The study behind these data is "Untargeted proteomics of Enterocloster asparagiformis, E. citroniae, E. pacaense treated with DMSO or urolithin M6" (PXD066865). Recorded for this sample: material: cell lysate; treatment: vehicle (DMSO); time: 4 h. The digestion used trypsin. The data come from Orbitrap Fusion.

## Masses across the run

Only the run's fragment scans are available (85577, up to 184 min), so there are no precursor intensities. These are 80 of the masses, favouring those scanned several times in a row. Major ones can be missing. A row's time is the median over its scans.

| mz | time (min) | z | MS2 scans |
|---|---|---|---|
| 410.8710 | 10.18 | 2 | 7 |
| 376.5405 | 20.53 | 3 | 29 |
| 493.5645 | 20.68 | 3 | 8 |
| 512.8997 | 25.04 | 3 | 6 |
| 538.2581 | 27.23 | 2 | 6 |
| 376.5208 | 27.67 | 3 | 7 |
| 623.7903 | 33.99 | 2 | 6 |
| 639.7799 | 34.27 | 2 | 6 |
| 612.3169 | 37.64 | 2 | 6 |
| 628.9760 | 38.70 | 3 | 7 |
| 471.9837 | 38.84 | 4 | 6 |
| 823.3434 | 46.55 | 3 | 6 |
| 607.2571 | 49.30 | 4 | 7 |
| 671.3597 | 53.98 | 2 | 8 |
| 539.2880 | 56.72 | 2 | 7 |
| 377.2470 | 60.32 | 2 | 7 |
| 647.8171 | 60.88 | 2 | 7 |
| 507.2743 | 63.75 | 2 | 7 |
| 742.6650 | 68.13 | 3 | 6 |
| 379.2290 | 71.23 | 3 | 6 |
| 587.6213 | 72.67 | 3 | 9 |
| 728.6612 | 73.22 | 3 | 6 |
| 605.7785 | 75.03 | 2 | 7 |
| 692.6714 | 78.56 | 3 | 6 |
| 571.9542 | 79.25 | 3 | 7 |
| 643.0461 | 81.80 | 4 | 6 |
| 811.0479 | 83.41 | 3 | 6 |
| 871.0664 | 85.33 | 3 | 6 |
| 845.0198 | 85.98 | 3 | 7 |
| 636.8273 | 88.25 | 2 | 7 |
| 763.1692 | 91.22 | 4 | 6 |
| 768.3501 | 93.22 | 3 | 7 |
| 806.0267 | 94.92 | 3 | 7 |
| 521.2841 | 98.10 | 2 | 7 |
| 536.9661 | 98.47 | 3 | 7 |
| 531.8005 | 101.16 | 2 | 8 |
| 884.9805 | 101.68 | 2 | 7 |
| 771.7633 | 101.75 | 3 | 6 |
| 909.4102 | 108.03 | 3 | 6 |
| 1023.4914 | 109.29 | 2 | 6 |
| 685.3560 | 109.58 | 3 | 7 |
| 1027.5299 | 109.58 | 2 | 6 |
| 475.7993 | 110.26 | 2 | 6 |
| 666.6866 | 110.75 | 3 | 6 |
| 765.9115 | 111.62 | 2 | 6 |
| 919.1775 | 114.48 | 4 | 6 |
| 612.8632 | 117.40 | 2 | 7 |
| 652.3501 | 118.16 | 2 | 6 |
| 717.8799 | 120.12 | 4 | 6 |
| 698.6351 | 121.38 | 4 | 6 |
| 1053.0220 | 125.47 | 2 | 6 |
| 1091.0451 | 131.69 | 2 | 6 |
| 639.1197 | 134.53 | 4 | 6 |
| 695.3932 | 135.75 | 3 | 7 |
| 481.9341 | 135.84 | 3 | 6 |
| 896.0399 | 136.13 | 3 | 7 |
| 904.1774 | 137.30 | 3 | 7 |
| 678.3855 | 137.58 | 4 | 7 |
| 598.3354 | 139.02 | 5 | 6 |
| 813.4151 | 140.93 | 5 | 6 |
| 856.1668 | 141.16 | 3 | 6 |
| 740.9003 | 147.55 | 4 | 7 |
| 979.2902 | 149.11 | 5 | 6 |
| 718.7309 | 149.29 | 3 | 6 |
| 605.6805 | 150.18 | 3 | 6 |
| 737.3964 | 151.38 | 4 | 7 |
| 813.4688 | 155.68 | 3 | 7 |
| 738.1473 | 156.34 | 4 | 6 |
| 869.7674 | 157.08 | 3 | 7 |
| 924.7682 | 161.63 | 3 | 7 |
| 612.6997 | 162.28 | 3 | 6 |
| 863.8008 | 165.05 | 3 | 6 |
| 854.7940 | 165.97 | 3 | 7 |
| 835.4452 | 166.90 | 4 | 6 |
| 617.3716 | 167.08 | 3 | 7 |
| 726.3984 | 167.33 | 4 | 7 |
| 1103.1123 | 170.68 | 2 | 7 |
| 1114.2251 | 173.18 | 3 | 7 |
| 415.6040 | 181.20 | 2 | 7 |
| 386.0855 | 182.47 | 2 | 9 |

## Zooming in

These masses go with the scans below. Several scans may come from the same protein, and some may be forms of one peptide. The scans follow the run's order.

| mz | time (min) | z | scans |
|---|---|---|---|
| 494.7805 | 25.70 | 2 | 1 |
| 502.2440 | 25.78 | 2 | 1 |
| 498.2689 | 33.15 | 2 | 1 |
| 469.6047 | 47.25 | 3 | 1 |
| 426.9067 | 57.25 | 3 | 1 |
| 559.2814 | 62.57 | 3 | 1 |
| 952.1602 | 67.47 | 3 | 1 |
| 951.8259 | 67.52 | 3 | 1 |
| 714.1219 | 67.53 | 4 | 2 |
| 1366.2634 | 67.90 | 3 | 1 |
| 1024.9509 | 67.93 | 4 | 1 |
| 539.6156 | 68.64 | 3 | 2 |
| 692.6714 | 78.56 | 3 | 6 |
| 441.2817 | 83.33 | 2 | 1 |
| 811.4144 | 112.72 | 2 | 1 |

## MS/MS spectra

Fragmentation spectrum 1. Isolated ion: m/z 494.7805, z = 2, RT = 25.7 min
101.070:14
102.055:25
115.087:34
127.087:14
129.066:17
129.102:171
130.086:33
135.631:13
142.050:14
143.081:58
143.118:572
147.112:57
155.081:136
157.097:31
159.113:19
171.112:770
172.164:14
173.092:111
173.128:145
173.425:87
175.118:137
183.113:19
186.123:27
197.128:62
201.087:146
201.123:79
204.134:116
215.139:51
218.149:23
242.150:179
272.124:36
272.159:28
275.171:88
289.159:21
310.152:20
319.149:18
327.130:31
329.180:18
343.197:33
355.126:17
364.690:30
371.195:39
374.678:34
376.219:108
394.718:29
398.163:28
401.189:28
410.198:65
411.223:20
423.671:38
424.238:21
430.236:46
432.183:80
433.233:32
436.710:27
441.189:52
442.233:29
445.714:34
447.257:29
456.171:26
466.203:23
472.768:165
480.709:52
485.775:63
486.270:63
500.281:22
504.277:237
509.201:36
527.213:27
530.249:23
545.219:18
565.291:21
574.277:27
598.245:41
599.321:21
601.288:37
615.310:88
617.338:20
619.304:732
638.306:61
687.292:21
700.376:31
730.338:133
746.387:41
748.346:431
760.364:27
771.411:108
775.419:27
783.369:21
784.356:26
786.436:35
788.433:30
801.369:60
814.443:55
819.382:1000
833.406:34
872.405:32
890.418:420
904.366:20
Best match: none found

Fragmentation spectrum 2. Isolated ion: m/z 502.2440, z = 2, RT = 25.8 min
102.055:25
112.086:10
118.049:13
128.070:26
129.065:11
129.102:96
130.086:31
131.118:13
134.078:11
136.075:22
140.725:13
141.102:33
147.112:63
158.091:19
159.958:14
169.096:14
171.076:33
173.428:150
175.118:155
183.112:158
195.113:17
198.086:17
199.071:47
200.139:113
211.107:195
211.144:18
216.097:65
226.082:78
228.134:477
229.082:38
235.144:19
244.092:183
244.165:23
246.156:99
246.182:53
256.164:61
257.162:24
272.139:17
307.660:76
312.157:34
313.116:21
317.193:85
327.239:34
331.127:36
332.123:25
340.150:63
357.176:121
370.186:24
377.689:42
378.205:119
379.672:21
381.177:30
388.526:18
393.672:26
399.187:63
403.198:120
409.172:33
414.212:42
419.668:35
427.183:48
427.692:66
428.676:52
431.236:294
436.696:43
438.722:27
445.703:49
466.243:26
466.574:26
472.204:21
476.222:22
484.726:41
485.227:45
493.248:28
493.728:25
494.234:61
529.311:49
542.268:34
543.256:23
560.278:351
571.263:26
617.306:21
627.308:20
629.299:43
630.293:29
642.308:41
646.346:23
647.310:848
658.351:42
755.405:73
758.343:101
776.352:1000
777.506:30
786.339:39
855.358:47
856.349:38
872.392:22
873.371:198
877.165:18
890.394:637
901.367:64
Best match: INESENAAR (99%)
Labelled peaks:
m/z 102.055: imm E
m/z 112.086: imm R-NH3
m/z 158.091: y_1-NH3
m/z 175.118: y_1
m/z 200.139: a_2
m/z 211.107: b_2-NH3
m/z 216.097: internal-NE-CO
m/z 226.082: internal-NE-H2O
m/z 228.134: b_2
m/z 244.092: internal-NE
m/z 246.156: y_2
m/z 317.193: y_3
m/z 340.150: b_3-NH3
m/z 357.176: b_3
m/z 379.672: y_7-H2O++
m/z 414.212: y_4-NH3
m/z 427.183: b_4-NH3
m/z 431.236: y_4
m/z 436.696: y_8-H2O++
m/z 445.703: y_8++
m/z 493.728: parent-NH3++
m/z 542.268: y_5-H2O
m/z 543.256: y_5-NH3
m/z 560.278: y_5
m/z 629.299: y_6-H2O
m/z 647.310: y_6
m/z 776.352: y_7
m/z 872.392: y_8-H2O
m/z 873.371: y_8-NH3
m/z 890.394: y_8

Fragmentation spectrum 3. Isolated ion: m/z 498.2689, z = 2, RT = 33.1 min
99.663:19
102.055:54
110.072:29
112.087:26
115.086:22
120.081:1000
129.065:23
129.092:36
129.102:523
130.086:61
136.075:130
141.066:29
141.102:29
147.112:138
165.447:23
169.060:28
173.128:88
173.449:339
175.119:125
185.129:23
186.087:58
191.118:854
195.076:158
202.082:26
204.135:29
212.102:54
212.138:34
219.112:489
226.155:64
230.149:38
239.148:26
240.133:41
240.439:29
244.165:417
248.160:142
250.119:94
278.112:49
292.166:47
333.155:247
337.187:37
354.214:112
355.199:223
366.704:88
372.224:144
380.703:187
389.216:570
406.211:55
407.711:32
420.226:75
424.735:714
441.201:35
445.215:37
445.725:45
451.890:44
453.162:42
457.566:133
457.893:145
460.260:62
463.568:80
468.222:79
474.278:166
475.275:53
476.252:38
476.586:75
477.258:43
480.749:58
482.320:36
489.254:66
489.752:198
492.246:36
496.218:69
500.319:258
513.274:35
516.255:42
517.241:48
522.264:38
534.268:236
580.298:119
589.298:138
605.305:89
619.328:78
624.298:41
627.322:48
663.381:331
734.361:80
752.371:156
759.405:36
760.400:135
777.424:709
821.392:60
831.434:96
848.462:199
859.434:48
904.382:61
Best match: FANYKQPK (99%)
Labelled peaks:
m/z 120.081: imm F
m/z 129.102: y_1-H2O
m/z 130.086: y_1-NH3
m/z 136.075: imm Y
m/z 147.112: y_1
m/z 186.087: internal-AN
m/z 191.118: a_2
m/z 219.112: b_2
m/z 226.155: y_2-H2O
m/z 244.165: y_2
m/z 250.119: internal-NY-CO
m/z 278.112: internal-NY
m/z 292.166: internal-YK
m/z 333.155: b_3
m/z 354.214: y_3-H2O
m/z 355.199: y_3-NH3
m/z 372.224: y_3
m/z 380.703: y_6-NH3++
m/z 389.216: y_6++
m/z 406.211: internal-NYK
m/z 420.226: internal-YKQ
m/z 424.735: y_7++
m/z 468.222: a_4
m/z 489.752: parent-NH3++
m/z 496.218: b_4
m/z 500.319: y_4
m/z 534.268: internal-NYKQ
m/z 663.381: y_5
m/z 734.361: b_6-H2O
m/z 752.371: b_6
m/z 760.400: y_6-NH3
m/z 777.424: y_6
m/z 831.434: y_7-NH3
m/z 848.462: y_7

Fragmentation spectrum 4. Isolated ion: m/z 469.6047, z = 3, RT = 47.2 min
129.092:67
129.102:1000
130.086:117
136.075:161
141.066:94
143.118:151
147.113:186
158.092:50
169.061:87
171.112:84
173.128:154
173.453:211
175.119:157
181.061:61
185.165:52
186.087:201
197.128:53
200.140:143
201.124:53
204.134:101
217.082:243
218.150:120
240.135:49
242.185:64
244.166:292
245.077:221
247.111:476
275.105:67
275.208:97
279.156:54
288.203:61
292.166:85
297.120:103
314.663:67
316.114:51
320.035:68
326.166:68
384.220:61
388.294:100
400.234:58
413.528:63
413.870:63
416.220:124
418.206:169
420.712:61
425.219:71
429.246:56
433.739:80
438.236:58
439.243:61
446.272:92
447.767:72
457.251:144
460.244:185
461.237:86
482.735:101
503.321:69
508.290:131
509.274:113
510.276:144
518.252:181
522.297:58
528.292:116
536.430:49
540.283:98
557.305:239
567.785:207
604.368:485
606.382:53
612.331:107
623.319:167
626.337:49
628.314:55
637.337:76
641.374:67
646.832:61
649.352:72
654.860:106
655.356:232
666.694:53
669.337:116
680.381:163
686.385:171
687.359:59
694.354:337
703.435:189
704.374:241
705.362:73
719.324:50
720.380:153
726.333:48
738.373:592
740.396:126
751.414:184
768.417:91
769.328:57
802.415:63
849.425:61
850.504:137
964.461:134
Best match: KAQTQFVTDLKK (99%)
Labelled peaks:
m/z 129.102: y_1-H2O
m/z 130.086: y_1-NH3
m/z 147.113: y_1
m/z 200.140: b_2
m/z 275.208: y_2
m/z 279.156: b_5++
m/z 388.294: y_3
m/z 429.246: b_4
m/z 503.321: y_4
m/z 540.283: b_5-NH3
m/z 557.305: b_5
m/z 604.368: y_5
m/z 703.435: y_6
m/z 704.374: b_6
m/z 850.504: y_7
Likely interfering peptide: DEADYVAR [z=2] - y_1 175.119, b_2 245.077, b_3 316.114, y_4 508.290, y_5 623.319, y_6 694.354

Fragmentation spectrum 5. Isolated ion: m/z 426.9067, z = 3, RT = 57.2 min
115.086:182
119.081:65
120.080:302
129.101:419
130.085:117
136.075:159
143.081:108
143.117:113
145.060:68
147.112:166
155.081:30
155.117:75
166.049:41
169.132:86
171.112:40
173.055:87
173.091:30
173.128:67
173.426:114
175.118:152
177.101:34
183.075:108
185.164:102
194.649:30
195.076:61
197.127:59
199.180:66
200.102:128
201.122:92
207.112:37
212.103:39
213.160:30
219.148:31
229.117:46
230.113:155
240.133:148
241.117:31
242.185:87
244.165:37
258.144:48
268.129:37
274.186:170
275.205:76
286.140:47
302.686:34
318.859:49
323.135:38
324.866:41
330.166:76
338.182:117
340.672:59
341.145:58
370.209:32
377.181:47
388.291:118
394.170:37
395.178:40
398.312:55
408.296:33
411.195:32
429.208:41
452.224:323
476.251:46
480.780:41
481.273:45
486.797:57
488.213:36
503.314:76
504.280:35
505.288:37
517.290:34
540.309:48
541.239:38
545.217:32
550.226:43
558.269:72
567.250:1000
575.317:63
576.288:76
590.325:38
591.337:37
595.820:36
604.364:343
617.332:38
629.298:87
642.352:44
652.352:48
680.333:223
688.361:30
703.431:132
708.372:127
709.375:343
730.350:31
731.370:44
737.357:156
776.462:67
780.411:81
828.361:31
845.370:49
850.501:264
Relative to scan 4, this peptide measures about 128.09 Da lighter. The peaks in common include scan 4's y_1, y_2, y_3, y_4, y_5, y_6 and y_7. Shifted by that mass: that scan's b_5 to 429.208 (b_4 here).
Best match: AQTQFVTDLKK (99%)
Labelled peaks:
m/z 120.080: imm F
m/z 129.101: y_1-H2O
m/z 130.085: y_1-NH3
m/z 147.112: y_1
m/z 183.075: b_2-NH3
m/z 194.649: y_3++
m/z 200.102: b_2
m/z 275.205: y_2
m/z 302.686: y_5++
m/z 330.166: internal-TDL
m/z 377.181: internal-TQF
m/z 388.291: y_3
m/z 411.195: b_4-H2O
m/z 429.208: b_4
m/z 476.251: internal-TQFV
m/z 480.780: y_8-H2O++
m/z 481.273: y_8-NH3++
m/z 503.314: y_4
m/z 540.309: y_9++
m/z 558.269: b_5-H2O
m/z 595.820: y_10-NH3++
m/z 604.364: y_5
m/z 703.431: y_6
m/z 850.501: y_7

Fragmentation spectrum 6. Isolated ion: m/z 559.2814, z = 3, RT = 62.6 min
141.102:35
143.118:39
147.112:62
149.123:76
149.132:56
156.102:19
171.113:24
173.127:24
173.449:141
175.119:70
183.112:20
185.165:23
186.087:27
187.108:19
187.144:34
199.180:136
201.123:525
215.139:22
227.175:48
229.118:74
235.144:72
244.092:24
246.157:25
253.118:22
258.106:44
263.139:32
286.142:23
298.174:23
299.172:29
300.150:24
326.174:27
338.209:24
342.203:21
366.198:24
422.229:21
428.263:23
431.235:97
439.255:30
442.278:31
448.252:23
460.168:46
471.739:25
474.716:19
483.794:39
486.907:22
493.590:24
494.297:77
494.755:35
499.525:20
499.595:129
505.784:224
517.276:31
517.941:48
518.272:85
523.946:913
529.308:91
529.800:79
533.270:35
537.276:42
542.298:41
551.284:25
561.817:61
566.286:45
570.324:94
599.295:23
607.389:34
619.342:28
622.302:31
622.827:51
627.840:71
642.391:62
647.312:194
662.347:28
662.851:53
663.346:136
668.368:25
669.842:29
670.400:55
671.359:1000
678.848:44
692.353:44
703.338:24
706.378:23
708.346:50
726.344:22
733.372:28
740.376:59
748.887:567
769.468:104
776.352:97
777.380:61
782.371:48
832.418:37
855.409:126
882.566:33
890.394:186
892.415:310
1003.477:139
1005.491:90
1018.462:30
Against scan 2, this peptide measures about 672.35 Da heavier. Shared peaks include scan 2's y_1, y_2, y_4, y_6, y_7 and y_8.
Best match: (ac)-M(ox)LEIKINESENAAR (90%)
Labelled peaks:
m/z 175.119: y_1
m/z 246.157: y_2
m/z 431.235: y_4
m/z 566.286: y_10++
m/z 622.827: y_11++
m/z 647.312: y_6
m/z 776.352: y_7
m/z 890.394: y_8
m/z 1003.477: y_9
Likely interfering peptide: ILDNPYAGQK [z=2] - y_1 147.112, b_2 227.175, b_3 342.203, y_6 663.346, y_8 892.415, y_9 1005.491

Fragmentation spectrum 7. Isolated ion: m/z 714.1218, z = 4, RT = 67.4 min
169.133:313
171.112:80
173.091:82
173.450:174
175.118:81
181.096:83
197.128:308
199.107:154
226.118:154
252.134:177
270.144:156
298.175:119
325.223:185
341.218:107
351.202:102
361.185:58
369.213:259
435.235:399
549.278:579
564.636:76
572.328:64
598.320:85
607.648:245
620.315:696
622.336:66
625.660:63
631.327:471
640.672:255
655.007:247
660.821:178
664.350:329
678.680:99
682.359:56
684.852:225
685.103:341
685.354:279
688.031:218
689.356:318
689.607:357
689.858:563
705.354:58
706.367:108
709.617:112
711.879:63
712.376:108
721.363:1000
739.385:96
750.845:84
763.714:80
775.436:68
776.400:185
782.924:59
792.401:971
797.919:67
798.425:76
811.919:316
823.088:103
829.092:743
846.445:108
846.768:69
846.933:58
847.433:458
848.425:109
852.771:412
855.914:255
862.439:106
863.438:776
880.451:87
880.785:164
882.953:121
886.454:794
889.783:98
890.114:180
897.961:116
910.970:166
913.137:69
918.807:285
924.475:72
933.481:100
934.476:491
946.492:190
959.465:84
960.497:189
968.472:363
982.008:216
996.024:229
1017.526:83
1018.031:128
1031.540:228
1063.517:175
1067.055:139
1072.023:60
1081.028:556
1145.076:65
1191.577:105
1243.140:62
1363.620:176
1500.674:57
Best match: VPTAPVKPQPQPLHGDQEAAATANPYR (99%)
Labelled peaks:
m/z 169.133: a_2
m/z 171.112: internal-PT-CO
m/z 173.091: internal-TA
m/z 175.118: y_1
m/z 181.096: internal-PT-H2O
m/z 197.128: b_2
m/z 199.107: internal-PT
m/z 226.118: internal-PQ
m/z 252.134: internal-PTA-H2O
m/z 270.144: internal-PTA
m/z 298.175: b_3
m/z 325.223: internal-PVK
m/z 341.218: a_4
m/z 351.202: b_4-H2O
m/z 361.185: y_6++
m/z 369.213: b_4
m/z 435.235: y_3
m/z 549.278: y_4
m/z 572.328: b_11++
m/z 620.315: y_5
m/z 640.672: b_18+++
m/z 664.350: b_19+++
m/z 688.031: b_20+++
m/z 689.356: y_26++++
m/z 689.607: y_26++++ isotope
m/z 689.858: y_26++++ 2nd isotope
m/z 709.617: parent-H2O++++
m/z 721.363: y_6
m/z 750.845: y_14++
m/z 763.714: y_21+++
m/z 792.401: y_7
m/z 829.092: y_23+++
m/z 852.771: y_24+++
m/z 855.914: y_16++
m/z 863.438: y_8
m/z 886.454: y_25+++
m/z 918.807: y_26+++
m/z 934.476: y_9
m/z 959.465: y_18-H2O++
m/z 960.497: b_18++
m/z 968.472: y_18++
m/z 996.024: b_19++
m/z 1031.540: b_20++
m/z 1063.517: y_10
m/z 1067.055: b_21++
m/z 1072.023: y_20-H2O++
m/z 1081.028: y_20++
m/z 1145.076: y_21++
m/z 1191.577: y_11
m/z 1243.140: y_23++
m/z 1363.620: y_13
m/z 1500.674: y_14

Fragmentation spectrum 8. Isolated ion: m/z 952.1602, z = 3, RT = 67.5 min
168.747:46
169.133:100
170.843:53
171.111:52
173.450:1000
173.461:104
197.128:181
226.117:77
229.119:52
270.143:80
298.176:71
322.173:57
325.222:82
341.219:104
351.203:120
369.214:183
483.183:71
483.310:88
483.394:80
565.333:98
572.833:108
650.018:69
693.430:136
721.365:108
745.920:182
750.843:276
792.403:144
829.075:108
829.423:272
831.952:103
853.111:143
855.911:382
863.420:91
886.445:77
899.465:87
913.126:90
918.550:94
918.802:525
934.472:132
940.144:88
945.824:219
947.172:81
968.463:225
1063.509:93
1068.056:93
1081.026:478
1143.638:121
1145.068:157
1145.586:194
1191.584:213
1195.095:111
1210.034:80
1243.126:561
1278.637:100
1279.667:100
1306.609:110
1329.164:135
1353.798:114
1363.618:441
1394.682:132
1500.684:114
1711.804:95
Best match: VPTAPVKPQPQPLHGDQEAAATANPYR picked at isotope +1 (99%)
Labelled peaks:
m/z 169.133: a_2
m/z 197.128: b_2
m/z 226.117: internal-PQ
m/z 270.143: internal-PTA
m/z 298.176: b_3
m/z 325.222: internal-PVK
m/z 341.219: a_4
m/z 351.203: b_4-H2O
m/z 369.214: b_4
m/z 565.333: b_6
m/z 693.430: b_7
m/z 721.365: y_6
m/z 745.920: b_14++
m/z 750.843: y_14++
m/z 792.403: y_7
m/z 831.952: b_16++
m/z 855.911: y_16++
m/z 863.420: y_8
m/z 886.445: y_25+++
m/z 918.550: b_9
m/z 918.802: y_26+++
m/z 934.472: y_9
m/z 945.824: parent-H2O+++
m/z 968.463: y_18++
m/z 1063.509: y_10
m/z 1081.026: y_20++
m/z 1143.638: b_11
m/z 1145.068: y_21++
m/z 1191.584: y_11
m/z 1243.126: y_23++
m/z 1278.637: y_24++
m/z 1306.609: y_12
m/z 1329.164: y_25++
m/z 1353.798: b_13
m/z 1363.618: y_13
m/z 1500.684: y_14

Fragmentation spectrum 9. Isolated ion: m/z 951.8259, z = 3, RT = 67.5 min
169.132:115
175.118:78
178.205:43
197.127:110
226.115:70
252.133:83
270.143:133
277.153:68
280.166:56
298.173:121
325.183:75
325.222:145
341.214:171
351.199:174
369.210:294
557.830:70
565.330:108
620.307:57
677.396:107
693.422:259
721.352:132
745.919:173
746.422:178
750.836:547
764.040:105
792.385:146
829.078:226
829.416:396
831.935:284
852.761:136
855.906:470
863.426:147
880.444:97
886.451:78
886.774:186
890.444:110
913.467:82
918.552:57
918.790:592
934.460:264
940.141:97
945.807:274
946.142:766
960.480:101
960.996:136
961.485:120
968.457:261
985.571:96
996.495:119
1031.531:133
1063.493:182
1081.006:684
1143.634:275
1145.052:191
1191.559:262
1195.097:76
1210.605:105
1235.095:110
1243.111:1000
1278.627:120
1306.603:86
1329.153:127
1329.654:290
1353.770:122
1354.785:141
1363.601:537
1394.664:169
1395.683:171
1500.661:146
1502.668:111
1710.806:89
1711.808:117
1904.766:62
The same neutral mass as scan 7, in a different charge state and at about the same time. The peaks in common include scan 7's y_14, y_14++, y_16++, y_18++, y_20++, y_21++, y_24+++ and y_26+++.
Best match: VPTAPVKPQPQPLHGDQEAAATANPYR (99%)
Labelled peaks:
m/z 169.132: a_2
m/z 175.118: y_1
m/z 197.127: b_2
m/z 226.115: internal-PQ
m/z 252.133: internal-PTA-H2O
m/z 270.143: internal-PTA
m/z 280.166: b_3-H2O
m/z 298.173: b_3
m/z 325.222: internal-PVK
m/z 341.214: a_4
m/z 351.199: b_4-H2O
m/z 369.210: b_4
m/z 565.330: b_6
m/z 620.307: y_5
m/z 677.396: b_13++
m/z 693.422: b_7
m/z 721.352: y_6
m/z 745.919: b_14++
m/z 746.422: b_14++ isotope
m/z 750.836: y_14++
m/z 792.385: y_7
m/z 831.935: b_16++
m/z 852.761: y_24+++
m/z 855.906: y_16++
m/z 863.426: y_8
m/z 918.790: y_26+++
m/z 934.460: y_9
m/z 945.807: parent-H2O+++
m/z 946.142: parent-NH3+++
m/z 960.480: b_18++
m/z 968.457: y_18++
m/z 1031.531: b_20++
m/z 1063.493: y_10
m/z 1081.006: y_20++
m/z 1143.634: b_11
m/z 1145.052: y_21++
m/z 1191.559: y_11
m/z 1243.111: y_23++
m/z 1278.627: y_24++
m/z 1306.603: y_12
m/z 1329.153: y_25++
m/z 1329.654: y_25++ isotope
m/z 1353.770: b_13
m/z 1354.785: b_13 isotope
m/z 1363.601: y_13
m/z 1500.661: y_14
m/z 1710.806: y_16
m/z 1711.808: y_16 isotope

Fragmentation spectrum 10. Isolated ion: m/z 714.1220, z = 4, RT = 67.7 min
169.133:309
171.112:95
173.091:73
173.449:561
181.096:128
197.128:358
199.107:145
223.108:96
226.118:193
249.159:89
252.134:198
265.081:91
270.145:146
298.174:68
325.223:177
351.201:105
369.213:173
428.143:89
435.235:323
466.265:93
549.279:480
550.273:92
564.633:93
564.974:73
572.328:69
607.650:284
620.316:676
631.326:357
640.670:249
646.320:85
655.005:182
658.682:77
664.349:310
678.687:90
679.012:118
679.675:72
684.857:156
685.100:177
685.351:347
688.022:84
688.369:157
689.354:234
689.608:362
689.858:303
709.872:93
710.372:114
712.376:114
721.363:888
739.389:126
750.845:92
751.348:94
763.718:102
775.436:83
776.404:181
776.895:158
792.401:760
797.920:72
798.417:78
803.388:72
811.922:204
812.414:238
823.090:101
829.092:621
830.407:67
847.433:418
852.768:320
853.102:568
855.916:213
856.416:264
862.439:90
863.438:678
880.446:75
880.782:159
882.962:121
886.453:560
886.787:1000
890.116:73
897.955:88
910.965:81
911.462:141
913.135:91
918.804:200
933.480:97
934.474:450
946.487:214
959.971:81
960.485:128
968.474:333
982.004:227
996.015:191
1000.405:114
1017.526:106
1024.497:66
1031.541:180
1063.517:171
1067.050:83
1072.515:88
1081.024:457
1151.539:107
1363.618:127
Same precursor as scan 7 and at about the same time. Shared peaks include that scan's y_18++, y_20++, y_21+++, y_23+++, y_24+++, y_25+++, y_26+++ and y_26++++.
Best match: VPTAPVKPQPQPLHGDQEAAATANPYR (99%)
Labelled peaks:
m/z 169.133: a_2
m/z 171.112: internal-PT-CO
m/z 173.091: internal-TA
m/z 181.096: internal-PT-H2O
m/z 197.128: b_2
m/z 199.107: internal-PT
m/z 226.118: internal-PQ
m/z 252.134: internal-PTA-H2O
m/z 270.145: internal-PTA
m/z 298.174: b_3
m/z 325.223: internal-PVK
m/z 351.201: b_4-H2O
m/z 369.213: b_4
m/z 435.235: y_3
m/z 466.265: b_5
m/z 549.279: y_4
m/z 572.328: b_11++
m/z 620.316: y_5
m/z 640.670: b_18+++
m/z 664.349: b_19+++
m/z 688.022: b_20+++
m/z 689.354: y_26++++
m/z 689.608: y_26++++ isotope
m/z 689.858: y_26++++ 2nd isotope
m/z 709.872: parent-NH3++++
m/z 721.363: y_6
m/z 750.845: y_14++
m/z 751.348: y_14++ isotope
m/z 763.718: y_21+++
m/z 792.401: y_7
m/z 829.092: y_23+++
m/z 852.768: y_24+++
m/z 853.102: y_24+++ isotope
m/z 855.916: y_16++
m/z 856.416: y_16++ isotope
m/z 863.438: y_8
m/z 886.453: y_25+++
m/z 886.787: y_25+++ isotope
m/z 918.804: y_26+++
m/z 934.474: y_9
m/z 968.474: y_18++
m/z 996.015: b_19++
m/z 1031.541: b_20++
m/z 1063.517: y_10
m/z 1067.050: b_21++
m/z 1072.515: y_20-NH3++
m/z 1081.024: y_20++
m/z 1363.618: y_13

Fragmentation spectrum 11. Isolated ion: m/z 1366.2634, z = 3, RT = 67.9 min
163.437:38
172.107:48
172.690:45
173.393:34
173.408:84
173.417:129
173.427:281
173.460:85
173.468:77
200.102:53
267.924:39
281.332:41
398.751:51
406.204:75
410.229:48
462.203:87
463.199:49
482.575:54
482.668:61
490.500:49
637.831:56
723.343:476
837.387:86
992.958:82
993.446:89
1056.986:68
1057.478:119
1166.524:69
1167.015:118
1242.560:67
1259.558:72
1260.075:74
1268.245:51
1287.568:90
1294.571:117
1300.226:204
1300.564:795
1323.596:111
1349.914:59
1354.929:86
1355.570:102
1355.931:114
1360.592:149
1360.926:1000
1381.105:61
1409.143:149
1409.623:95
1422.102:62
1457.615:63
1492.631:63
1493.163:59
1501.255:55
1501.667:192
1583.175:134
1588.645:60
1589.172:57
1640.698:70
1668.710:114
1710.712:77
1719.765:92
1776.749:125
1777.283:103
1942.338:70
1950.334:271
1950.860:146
Best match: QAPSYNTGNYGQGNAGGQGYQRPSGESQGQGYNPGYGSSR (60%); else another sequence or form (40%)
Labelled peaks:
m/z 172.107: a_2
m/z 200.102: b_2
m/z 406.204: y_4
m/z 723.343: y_7
m/z 837.387: y_8
m/z 1057.478: y_10
m/z 1166.524: y_22++
m/z 1242.560: y_12
m/z 1287.568: y_25++
m/z 1355.570: b_27-NH3++
m/z 1360.592: parent-NH3+++
m/z 1457.615: y_14
m/z 1492.631: y_30-NH3++

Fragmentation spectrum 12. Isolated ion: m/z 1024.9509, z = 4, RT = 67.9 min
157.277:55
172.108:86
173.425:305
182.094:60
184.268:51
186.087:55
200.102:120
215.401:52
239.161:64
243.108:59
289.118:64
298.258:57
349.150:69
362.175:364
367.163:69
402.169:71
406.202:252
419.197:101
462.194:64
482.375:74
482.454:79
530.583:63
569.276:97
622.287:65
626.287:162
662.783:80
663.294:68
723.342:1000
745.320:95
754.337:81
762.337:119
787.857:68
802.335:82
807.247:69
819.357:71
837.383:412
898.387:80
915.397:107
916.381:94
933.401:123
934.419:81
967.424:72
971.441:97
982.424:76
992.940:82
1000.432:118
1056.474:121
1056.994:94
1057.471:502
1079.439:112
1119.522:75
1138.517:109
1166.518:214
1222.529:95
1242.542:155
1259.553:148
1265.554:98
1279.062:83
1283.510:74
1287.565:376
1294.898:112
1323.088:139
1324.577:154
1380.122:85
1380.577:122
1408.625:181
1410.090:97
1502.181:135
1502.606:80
Best match: QAPSYNTGNYGQGNAGGQGYQRPSGESQGQGYNPGYGSSR (90%)
Labelled peaks:
m/z 172.108: a_2
m/z 182.094: b_2-H2O
m/z 186.087: internal-GQ
m/z 200.102: b_2
m/z 243.108: internal-GQG
m/z 349.150: internal-YGQ
m/z 362.175: y_7++
m/z 367.163: b_4-NH3
m/z 406.202: y_4
m/z 419.197: y_8++
m/z 462.194: internal-PSYN
m/z 569.276: y_5
m/z 626.287: y_6
m/z 723.342: y_7
m/z 745.320: b_7-NH3
m/z 762.337: b_7
m/z 802.335: b_8-NH3
m/z 819.357: b_8
m/z 837.383: y_8
m/z 915.397: b_9-H2O
m/z 916.381: b_9-NH3
m/z 933.401: b_9
m/z 982.424: y_9-H2O
m/z 992.940: y_39++++
m/z 1000.432: y_9
m/z 1056.474: y_20++
m/z 1057.471: y_10
m/z 1079.439: b_10-NH3
m/z 1166.518: y_22++
m/z 1242.542: y_12
m/z 1279.062: y_25-NH3++
m/z 1287.565: y_25++
m/z 1323.088: y_26++
m/z 1380.122: y_27++
m/z 1408.625: y_28++

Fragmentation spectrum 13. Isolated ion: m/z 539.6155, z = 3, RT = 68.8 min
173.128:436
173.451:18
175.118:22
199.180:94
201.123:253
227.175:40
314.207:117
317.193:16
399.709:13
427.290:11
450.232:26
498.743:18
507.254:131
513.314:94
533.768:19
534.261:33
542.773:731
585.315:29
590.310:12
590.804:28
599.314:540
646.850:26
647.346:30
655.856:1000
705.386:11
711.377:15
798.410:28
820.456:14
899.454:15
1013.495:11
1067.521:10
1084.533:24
Best match: unidentified

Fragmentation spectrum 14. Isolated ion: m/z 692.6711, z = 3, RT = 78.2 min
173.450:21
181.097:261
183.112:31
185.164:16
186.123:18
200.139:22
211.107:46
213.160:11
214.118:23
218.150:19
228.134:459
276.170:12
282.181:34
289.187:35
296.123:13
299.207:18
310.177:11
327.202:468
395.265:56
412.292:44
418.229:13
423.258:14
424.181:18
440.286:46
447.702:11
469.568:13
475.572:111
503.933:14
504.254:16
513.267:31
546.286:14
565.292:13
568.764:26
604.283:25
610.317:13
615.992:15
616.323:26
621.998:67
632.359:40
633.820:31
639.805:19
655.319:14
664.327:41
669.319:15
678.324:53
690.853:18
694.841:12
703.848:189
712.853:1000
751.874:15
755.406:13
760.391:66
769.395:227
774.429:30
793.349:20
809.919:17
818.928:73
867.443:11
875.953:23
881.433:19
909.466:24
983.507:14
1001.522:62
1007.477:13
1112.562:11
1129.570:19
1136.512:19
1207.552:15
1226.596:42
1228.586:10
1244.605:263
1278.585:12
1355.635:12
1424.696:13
Best match: unknown

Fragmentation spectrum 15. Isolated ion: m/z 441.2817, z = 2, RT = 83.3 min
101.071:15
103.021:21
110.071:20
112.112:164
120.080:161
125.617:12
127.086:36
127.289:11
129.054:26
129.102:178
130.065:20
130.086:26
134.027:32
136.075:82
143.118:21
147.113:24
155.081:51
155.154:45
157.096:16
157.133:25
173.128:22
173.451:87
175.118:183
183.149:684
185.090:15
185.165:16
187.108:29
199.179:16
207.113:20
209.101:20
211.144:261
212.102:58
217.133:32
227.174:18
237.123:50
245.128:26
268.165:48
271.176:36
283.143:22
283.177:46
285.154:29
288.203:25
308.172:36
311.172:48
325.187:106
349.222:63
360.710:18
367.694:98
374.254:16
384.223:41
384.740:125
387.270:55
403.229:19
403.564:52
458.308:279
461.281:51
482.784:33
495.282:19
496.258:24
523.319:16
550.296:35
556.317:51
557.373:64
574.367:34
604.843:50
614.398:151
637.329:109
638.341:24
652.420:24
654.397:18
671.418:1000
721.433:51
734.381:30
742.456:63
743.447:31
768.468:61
Best match: PIVNAVIR (50%); else another sequence or form (50%)
Labelled peaks:
m/z 175.118: y_1
m/z 183.149: a_2
m/z 211.144: b_2
m/z 271.176: y_2-NH3
m/z 285.154: internal-VNA
m/z 288.203: y_2
m/z 384.223: internal-VNAV
m/z 387.270: y_3
m/z 458.308: y_4
m/z 654.397: y_6-NH3
m/z 671.418: y_6

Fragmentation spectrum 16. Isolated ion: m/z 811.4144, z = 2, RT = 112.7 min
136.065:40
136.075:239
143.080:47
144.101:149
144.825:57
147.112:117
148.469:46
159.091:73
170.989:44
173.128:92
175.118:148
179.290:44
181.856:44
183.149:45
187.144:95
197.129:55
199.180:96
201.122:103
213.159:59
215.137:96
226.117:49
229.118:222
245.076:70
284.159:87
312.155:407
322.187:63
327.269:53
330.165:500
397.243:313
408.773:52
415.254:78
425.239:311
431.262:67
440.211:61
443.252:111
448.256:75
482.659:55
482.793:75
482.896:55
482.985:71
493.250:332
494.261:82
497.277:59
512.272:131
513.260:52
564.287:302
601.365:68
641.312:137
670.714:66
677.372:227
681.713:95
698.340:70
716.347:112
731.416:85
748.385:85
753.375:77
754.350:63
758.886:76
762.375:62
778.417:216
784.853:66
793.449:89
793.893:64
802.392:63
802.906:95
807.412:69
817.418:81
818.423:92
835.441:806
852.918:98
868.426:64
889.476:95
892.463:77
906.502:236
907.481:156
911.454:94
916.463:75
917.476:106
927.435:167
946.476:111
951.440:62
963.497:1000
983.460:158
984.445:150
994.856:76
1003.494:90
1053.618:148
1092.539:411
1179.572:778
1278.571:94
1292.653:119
Best match: not identified

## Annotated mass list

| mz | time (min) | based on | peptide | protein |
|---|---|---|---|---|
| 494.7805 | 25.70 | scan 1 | no label | - |
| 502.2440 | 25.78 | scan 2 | INESENAAR | ftsZ |
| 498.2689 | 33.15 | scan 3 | FANYKQPK | ftsZ |
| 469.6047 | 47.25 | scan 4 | KAQTQFVTDLKK | SRPBCC family protein (A0ABV1DHG9) |
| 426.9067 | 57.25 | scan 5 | AQTQFVTDLKK | SRPBCC family protein (A0ABV1DHG9) |
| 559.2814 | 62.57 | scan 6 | (ac)-M(ox)LEIKINESENAAR | ftsZ |
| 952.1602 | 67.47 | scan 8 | VPTAPVKPQPQPLHGDQEAAATANPYR picked at isotope +1 | ftsZ |
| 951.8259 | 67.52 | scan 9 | VPTAPVKPQPQPLHGDQEAAATANPYR | ftsZ |
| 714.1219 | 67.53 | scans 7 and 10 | VPTAPVKPQPQPLHGDQEAAATANPYR | ftsZ |
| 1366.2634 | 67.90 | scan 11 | QAPSYNTGNYGQGNAGGQGYQRPSGESQGQGYNPGYGSSR (uncertain) | ftsZ, if the peptide is right |
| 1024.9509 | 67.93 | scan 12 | QAPSYNTGNYGQGNAGGQGYQRPSGESQGQGYNPGYGSSR | ftsZ |
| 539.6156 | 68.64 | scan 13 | no label | - |
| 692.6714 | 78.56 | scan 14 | no label | - |
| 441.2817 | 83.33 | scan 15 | PIVNAVIR (uncertain) | - |
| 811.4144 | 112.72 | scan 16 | no label | - |

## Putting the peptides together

- Scans 2, 3, 6, 7, 8, 9, 10 and 12: 5 peptides of Cell division protein FtsZ (ftsZ, C0D336, [Clostridium] asparagiforme). These scans cover residues 1-14 and 330-404 of its 437 residues. Scan 11 may belong here too.
- Scans 4 and 5: 2 peptides of SRPBCC family protein (WMQ36_27140, A0ABV1DHG9, Enterocloster hominis). These scans cover residues 122-133 of its 136 residues.